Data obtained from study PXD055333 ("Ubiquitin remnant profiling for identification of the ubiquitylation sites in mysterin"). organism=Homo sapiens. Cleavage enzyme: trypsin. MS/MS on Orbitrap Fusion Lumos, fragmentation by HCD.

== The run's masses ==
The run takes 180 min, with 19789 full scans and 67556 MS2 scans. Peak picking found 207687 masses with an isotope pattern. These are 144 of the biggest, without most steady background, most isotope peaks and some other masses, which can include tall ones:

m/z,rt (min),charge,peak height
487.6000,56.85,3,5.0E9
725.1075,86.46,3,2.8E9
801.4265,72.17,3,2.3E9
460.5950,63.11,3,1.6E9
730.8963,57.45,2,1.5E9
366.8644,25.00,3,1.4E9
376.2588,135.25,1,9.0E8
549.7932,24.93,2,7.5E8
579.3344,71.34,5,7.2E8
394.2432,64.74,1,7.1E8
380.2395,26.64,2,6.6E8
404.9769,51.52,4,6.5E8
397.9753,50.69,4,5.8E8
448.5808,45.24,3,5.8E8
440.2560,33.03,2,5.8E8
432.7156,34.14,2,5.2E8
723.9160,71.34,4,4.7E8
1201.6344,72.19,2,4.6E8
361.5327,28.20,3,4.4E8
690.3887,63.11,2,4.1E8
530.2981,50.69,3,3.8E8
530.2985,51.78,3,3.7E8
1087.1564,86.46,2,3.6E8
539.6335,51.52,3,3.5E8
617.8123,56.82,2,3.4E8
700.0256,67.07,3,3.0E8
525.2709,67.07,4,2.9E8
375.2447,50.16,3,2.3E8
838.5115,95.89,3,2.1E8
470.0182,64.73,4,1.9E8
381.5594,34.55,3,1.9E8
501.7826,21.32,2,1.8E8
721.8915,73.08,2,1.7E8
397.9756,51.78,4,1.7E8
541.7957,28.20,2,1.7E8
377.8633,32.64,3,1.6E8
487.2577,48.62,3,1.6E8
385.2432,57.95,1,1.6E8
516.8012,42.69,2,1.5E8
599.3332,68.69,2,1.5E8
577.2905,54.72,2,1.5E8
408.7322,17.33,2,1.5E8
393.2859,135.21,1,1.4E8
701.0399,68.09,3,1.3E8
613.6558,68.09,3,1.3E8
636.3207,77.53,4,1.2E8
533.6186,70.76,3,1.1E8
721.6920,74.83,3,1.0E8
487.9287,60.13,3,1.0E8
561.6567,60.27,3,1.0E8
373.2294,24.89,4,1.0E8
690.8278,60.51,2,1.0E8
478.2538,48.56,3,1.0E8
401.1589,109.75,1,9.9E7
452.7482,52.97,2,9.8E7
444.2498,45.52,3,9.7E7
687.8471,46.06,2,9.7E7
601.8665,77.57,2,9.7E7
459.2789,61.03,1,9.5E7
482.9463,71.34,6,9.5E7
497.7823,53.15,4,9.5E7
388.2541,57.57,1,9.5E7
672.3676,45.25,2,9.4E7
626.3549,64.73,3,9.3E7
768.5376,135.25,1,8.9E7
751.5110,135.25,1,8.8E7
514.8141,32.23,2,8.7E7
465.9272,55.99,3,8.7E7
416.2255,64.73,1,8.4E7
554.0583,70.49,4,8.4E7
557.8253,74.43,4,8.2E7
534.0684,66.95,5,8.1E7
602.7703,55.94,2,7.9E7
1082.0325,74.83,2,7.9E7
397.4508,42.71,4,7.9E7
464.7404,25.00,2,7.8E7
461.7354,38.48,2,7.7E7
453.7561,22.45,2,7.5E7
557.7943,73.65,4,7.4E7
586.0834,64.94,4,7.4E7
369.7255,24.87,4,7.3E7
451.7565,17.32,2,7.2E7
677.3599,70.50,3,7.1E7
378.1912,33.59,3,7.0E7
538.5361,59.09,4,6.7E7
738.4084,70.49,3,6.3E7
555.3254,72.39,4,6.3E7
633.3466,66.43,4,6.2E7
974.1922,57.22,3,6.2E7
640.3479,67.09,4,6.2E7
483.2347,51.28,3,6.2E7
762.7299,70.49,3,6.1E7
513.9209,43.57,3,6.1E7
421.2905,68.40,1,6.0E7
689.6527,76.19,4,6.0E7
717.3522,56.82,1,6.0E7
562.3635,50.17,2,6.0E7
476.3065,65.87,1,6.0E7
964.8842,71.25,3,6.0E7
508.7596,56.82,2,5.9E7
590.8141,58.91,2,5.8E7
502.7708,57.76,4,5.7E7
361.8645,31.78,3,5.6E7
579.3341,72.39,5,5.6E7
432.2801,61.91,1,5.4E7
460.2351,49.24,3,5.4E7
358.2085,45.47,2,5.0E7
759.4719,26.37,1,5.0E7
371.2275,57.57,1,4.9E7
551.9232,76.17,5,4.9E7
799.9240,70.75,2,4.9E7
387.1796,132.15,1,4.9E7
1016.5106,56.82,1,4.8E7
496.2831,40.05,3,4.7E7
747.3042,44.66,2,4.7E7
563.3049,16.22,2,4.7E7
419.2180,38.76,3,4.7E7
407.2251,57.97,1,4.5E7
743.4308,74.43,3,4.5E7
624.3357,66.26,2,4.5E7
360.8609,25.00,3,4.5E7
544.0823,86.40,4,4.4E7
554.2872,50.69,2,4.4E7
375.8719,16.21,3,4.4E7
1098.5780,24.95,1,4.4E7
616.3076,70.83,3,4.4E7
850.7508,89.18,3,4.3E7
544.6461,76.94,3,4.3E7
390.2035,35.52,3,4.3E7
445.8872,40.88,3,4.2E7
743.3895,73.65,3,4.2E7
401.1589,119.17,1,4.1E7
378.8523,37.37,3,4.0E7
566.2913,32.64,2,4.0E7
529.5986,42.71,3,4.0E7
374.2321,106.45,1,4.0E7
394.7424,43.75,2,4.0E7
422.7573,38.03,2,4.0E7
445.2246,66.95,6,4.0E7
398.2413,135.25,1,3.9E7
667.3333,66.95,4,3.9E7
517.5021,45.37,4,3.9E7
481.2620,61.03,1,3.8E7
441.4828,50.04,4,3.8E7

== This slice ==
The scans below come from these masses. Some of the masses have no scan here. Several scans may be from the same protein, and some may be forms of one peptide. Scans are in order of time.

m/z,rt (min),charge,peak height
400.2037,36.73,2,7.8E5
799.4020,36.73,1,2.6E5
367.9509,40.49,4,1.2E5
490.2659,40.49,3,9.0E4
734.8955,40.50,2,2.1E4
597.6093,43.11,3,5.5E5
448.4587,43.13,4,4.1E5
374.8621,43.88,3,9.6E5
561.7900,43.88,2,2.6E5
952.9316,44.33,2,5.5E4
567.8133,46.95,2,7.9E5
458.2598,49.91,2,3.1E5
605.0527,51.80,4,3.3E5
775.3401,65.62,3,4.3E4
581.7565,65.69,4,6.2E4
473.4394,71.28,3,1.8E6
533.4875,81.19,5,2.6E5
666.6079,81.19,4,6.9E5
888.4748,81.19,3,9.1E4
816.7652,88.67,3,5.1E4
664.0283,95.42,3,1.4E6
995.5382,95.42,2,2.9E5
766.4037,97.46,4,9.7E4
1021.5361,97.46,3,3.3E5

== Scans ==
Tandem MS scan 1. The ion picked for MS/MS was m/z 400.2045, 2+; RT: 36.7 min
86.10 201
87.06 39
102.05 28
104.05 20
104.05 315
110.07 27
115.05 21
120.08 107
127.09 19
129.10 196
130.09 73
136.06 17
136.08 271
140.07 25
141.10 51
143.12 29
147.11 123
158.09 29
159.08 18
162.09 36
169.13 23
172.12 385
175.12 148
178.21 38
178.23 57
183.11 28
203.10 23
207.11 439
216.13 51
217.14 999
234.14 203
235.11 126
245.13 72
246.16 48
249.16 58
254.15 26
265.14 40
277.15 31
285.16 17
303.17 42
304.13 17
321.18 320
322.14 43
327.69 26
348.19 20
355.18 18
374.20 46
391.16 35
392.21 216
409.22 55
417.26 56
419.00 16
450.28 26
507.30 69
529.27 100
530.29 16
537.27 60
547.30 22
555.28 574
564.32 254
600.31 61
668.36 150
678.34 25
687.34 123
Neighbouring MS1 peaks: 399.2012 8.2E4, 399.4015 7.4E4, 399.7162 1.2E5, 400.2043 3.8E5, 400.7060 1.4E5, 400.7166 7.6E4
Candidate sequences: {"MIYASSK": 0.99}
Fragment ions: {"y1": 147.11, "y2": 234.14, "y3": 321.18, "y4": 392.21, "y5": 555.28, "y6": 668.36, "b2": 245.13, "y1-H2O": 129.10, "y1-NH3": 130.09, "y2-H2O": 216.13, "y3-H2O": 303.17, "y4-H2O": 374.20, "y5-H2O": 537.27, "a2": 217.14, "internal AS": 159.08, "internal YA-CO": 207.11, "internal YA": 235.11, "internal IY-CO": 249.16, "internal IY": 277.15, "internal YAS-H2O": 304.13, "internal YAS": 322.14, "internal IYA": 348.19, "L/I immonium": 86.10, "M immonium": 104.05, "Y immonium": 136.08}

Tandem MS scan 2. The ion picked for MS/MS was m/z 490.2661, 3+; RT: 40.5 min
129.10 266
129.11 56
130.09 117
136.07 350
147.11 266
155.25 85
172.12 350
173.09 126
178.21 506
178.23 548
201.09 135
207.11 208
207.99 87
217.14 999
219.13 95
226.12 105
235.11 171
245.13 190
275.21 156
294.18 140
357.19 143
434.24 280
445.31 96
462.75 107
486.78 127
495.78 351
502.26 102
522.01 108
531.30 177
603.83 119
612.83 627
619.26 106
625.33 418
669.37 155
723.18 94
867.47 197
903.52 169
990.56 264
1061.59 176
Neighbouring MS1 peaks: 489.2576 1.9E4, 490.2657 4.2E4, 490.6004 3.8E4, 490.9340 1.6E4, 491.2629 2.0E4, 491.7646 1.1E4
Compared with scan 1, the neutral mass is about 669.38 Da heavier. Recurring here: scan 1's b2 and y1. Moved by the same mass: scan 1's y2 to 903.52 (y7 here), y3 to 990.56 (y8 here), y4 to 1061.59 (y9 here).
Candidate sequences: {"MIYASSK(+114.04)DAIKK": 0.95}
Fragment ions: {"y1": 147.11, "y2": 275.21, "y7": 903.52, "y8": 990.56, "y8++": 495.78, "y9": 1061.59, "y9++": 531.30, "y10++": 612.83, "y11++": 669.37, "b2": 245.13, "y1-H2O": 129.10, "y1-NH3": 130.09, "y8-H2O++": 486.78, "y10-H2O++": 603.83, "a2": 217.14, "internal YA-CO": 207.11, "internal YA": 235.11, "Y immonium": 136.07}

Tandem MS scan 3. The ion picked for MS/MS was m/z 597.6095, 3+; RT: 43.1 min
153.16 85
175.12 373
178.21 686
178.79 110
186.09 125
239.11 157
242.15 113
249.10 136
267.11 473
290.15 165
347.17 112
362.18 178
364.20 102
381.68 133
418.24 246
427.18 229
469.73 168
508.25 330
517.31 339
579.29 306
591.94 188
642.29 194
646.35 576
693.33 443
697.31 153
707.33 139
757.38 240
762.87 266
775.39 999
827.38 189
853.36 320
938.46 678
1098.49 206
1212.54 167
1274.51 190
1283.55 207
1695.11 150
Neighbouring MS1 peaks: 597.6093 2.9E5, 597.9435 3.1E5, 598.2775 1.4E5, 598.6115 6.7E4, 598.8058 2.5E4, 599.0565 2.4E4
Candidate sequences: {"HELQANC(+57.02)YEEVKDR": 0.99}
Fragment ions: {"y1": 175.12, "y2": 290.15, "y3": 418.24, "y4": 517.31, "y5": 646.35, "y6": 775.39, "y7": 938.46, "y7++": 469.73, "y8": 1098.49, "y9": 1212.54, "y10": 1283.55, "y10++": 642.29, "y12++": 762.87, "y13++": 827.38, "b2": 267.11, "b4": 508.25, "b5": 579.29, "b6": 693.33, "b6++": 347.17, "b7": 853.36, "b7++": 427.18, "b10": 1274.51, "y6-H2O": 757.38, "y11-H2O++": 697.31, "b2-H2O": 249.10, "b3-H2O": 362.18, "a2": 239.11, "p-NH3+++": 591.94, "internal AN": 186.09, "internal LQ": 242.15}

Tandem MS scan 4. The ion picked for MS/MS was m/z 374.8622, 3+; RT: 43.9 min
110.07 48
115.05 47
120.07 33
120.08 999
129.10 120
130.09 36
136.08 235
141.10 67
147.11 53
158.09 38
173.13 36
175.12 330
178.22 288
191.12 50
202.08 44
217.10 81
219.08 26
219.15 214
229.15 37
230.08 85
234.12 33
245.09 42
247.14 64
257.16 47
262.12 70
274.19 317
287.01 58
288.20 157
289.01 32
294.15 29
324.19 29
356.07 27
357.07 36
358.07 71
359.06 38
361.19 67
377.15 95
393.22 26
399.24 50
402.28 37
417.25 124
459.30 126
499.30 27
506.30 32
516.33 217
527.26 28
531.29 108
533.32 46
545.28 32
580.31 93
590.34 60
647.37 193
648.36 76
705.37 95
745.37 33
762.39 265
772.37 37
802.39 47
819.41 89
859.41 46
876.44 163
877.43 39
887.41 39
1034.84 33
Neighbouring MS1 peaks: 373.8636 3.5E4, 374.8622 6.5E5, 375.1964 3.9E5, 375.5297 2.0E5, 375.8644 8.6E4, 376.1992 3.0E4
Candidate sequences: {"VFNDMK(+114.04)VR": 0.99}
Fragment ions: {"y1": 175.12, "y2": 274.19, "y3": 516.33, "y4": 647.37, "y4++": 324.19, "y5": 762.39, "y6": 876.44, "b2": 247.14, "b3": 361.19, "y1-NH3": 158.09, "y2-NH3": 257.16, "y3-NH3": 499.30, "y5-NH3": 745.37, "y6-NH3": 859.41, "a2": 219.15, "internal ND-CO": 202.08, "internal ND": 230.08, "internal FN-CO": 234.12, "internal FN": 262.12, "internal FND": 377.15, "F immonium": 120.08}

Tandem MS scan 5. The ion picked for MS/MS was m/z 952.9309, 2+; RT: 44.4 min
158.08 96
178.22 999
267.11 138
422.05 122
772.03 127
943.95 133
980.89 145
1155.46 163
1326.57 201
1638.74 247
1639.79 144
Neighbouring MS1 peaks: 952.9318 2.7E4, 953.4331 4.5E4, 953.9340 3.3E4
Candidate sequences: {"HELQANC(+57.02)YEEVK(+114.04)DR": 0.60}
Fragment ions: {"y9": 1326.57, "y12": 1638.74, "b2": 267.11}

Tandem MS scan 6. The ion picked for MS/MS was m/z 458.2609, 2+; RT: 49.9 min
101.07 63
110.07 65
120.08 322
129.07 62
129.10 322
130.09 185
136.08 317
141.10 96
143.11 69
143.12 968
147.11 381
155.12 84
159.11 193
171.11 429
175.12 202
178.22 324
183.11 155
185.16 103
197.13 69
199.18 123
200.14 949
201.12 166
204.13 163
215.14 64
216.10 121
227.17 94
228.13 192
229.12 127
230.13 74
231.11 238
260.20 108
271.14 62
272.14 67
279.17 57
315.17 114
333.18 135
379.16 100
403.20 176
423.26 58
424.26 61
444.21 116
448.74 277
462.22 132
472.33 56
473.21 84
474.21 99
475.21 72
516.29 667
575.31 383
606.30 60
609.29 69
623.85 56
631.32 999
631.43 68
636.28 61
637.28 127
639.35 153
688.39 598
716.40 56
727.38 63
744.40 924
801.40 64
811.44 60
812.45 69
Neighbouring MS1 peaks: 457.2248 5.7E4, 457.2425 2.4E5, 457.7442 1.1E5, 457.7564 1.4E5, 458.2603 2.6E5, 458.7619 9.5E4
Candidate sequences: {"NIILEEGK": 0.95}
Fragment ions: {"y1": 147.11, "y2": 204.13, "y3": 333.18, "y4": 462.22, "y5": 575.31, "y6": 688.39, "b2": 228.13, "y1-H2O": 129.10, "y1-NH3": 130.09, "y3-H2O": 315.17, "y4-H2O": 444.21, "a2": 200.14}

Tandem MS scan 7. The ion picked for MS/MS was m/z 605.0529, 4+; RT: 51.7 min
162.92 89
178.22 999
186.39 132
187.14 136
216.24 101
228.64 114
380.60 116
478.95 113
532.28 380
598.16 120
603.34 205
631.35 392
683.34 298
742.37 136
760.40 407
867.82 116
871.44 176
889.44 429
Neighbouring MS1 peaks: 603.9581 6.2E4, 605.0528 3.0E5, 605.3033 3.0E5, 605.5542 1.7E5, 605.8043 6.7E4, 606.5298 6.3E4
Candidate sequences: {"LTGIKHELQANC(+57.02)YEEVK(+114.04)DR": 0.90}
Fragment ions: {"y3": 532.28, "y4": 631.35, "y5": 760.40, "y6": 889.44, "b11++": 603.34, "y6-H2O": 871.44, "a2": 187.14}

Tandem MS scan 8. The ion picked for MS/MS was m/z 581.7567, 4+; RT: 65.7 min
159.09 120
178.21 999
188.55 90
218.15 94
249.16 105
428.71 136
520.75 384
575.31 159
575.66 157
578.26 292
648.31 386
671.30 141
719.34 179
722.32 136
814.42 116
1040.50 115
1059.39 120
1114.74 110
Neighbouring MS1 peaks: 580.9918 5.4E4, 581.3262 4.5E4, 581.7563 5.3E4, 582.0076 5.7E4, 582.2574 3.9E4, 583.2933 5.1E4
Candidate sequences: {"DK(+114.04)YMTETWDPSHAPDNFR": 0.90}
Fragment ions: {"y5": 648.31, "y6": 719.34, "y7++": 428.71, "y9++": 520.75, "y10++": 578.26, "y11++": 671.30, "W immonium": 159.09}

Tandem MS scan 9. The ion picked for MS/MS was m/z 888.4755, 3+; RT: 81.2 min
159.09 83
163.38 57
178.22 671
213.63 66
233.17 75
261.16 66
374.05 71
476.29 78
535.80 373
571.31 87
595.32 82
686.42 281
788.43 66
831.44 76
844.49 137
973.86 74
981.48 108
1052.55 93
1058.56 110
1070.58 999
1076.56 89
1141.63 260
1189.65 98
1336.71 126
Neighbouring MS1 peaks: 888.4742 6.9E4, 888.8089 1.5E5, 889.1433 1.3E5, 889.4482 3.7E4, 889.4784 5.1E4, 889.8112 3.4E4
Candidate sequences: {"ESKKEDLVFIFWAPESAPLK(+114.04)SK": 0.90}
Fragment ions: {"y5": 686.42, "y7": 844.49, "y9": 1070.58, "y9++": 535.80, "y10": 1141.63, "y10++": 571.31, "b9": 1076.56, "b10": 1189.65, "b11": 1336.71, "b9-H2O": 1058.56, "internal FI-CO": 233.17, "internal FI": 261.16, "W immonium": 159.09}

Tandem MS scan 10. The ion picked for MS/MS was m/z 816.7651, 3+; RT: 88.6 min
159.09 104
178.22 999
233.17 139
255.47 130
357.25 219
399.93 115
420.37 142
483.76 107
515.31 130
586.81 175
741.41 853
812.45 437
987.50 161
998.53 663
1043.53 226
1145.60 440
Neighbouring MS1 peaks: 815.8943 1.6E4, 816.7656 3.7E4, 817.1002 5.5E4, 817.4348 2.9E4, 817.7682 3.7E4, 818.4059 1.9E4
Candidate sequences: {"ESKK(+114.04)EDLVFIFWAPESAPLK": 0.45, "ESK(+114.04)KEDLVFIFWAPESAPLK": 0.45}
Same sequence; the site is what is uncertain.
Fragment ions for the leading candidate: {"y3": 357.25, "y7": 741.41, "y8": 812.45, "y9": 998.53, "y10": 1145.60, "b8": 1043.53, "b9-H2O++": 586.81, "W immonium": 159.09}

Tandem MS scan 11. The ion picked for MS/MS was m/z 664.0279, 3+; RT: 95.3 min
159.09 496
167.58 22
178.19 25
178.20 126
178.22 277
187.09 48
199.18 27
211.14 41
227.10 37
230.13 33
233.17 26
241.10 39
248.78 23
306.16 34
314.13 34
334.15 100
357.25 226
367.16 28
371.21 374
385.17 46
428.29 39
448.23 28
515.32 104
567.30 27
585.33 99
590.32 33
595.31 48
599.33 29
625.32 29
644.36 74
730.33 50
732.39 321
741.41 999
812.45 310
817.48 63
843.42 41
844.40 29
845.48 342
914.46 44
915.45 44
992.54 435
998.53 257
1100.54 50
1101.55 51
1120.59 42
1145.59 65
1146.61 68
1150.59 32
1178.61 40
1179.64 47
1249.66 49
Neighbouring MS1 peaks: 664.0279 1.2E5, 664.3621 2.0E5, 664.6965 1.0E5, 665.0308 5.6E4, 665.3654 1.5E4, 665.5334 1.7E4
Candidate sequences: {"KEDLVFIFWAPESAPLK": 0.99}
Fragment ions: {"y3": 357.25, "y4": 428.29, "y5": 515.32, "y6": 644.36, "y7": 741.41, "y7++": 371.21, "y8": 812.45, "y9": 998.53, "y10": 1145.59, "b3++": 187.09, "b5": 585.33, "b6": 732.39, "b7": 845.48, "b8": 992.54, "b9": 1178.61, "b10": 1249.66, "a7": 817.48, "internal PL": 211.14, "internal PE": 227.10, "internal FW-CO": 306.16, "internal PES": 314.13, "internal FW": 334.15, "internal APES": 385.17, "internal PESAPL": 595.31, "W immonium": 159.09}

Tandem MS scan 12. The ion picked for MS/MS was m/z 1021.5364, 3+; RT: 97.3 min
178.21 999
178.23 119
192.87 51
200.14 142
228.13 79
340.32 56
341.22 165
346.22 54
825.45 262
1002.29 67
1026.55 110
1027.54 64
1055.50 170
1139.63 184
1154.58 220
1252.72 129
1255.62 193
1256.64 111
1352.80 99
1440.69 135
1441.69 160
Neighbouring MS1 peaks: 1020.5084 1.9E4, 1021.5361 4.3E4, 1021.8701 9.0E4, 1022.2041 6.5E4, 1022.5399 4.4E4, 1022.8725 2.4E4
Candidate sequences: {"NIILEEGKEILVGDVGQTVDDPYATFVK": 0.90}
Fragment ions: {"y7": 825.45, "y9": 1055.50, "y10": 1154.58, "y11": 1255.62, "y13": 1440.69, "b2": 228.13, "b3": 341.22, "b9": 1026.55, "b10": 1139.63, "b11": 1252.72, "a2": 200.14, "y13 M+1": 1441.69}

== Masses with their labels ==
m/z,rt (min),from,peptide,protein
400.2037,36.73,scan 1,MIYASSK,CFL1 (or a close relative)
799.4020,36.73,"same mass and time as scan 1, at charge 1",MIYASSK,CFL1 (or a close relative)
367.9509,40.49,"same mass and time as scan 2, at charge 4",MIYASSK(+114.04)DAIKK,CFL1 (or a close relative)
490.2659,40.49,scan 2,MIYASSK(+114.04)DAIKK,CFL1 (or a close relative)
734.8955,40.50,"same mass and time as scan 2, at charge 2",MIYASSK(+114.04)DAIKK,CFL1 (or a close relative)
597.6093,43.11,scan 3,HELQANC(+57.02)YEEVKDR,CFL1
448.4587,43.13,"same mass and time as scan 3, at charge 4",HELQANC(+57.02)YEEVKDR,CFL1
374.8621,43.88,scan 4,VFNDMK(+114.04)VR,CFL1 (or a close relative)
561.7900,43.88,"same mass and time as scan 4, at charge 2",VFNDMK(+114.04)VR,CFL1 (or a close relative)
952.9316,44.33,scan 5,HELQANC(+57.02)YEEVK(+114.04)DR (uncertain),"CFL1, if the peptide is right"
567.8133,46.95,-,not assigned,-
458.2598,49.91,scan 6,NIILEEGK,CFL1
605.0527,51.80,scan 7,LTGIKHELQANC(+57.02)YEEVK(+114.04)DR,CFL1
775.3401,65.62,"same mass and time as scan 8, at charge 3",DK(+114.04)YMTETWDPSHAPDNFR,SLC12A4
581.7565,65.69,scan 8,DK(+114.04)YMTETWDPSHAPDNFR,SLC12A4
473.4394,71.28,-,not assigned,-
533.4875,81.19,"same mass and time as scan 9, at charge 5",ESKKEDLVFIFWAPESAPLK(+114.04)SK,CFL1 (or a close relative)
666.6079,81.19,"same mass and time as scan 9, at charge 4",ESKKEDLVFIFWAPESAPLK(+114.04)SK,CFL1 (or a close relative)
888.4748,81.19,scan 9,ESKKEDLVFIFWAPESAPLK(+114.04)SK,CFL1 (or a close relative)
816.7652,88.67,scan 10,ESKK(+114.04)EDLVFIFWAPESAPLK (site uncertain),CFL1 (or a close relative)
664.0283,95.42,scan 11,KEDLVFIFWAPESAPLK,CFL1 (or a close relative)
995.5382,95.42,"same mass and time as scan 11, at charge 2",KEDLVFIFWAPESAPLK,CFL1 (or a close relative)
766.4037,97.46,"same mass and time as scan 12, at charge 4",NIILEEGKEILVGDVGQTVDDPYATFVK,CFL1
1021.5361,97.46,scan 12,NIILEEGKEILVGDVGQTVDDPYATFVK,CFL1

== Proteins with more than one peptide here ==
- Scans 1, 2, 3, 4, 6, 7, 9, 10, 11 and 12: 10 peptides of Cofilin-1 (CFL1, P23528). These scans cover residues 14-21, 46-73, 93-126 and 128-146 of its 166 residues. 6 of the peptides could also come from a close relative. Scan 5 may belong here too.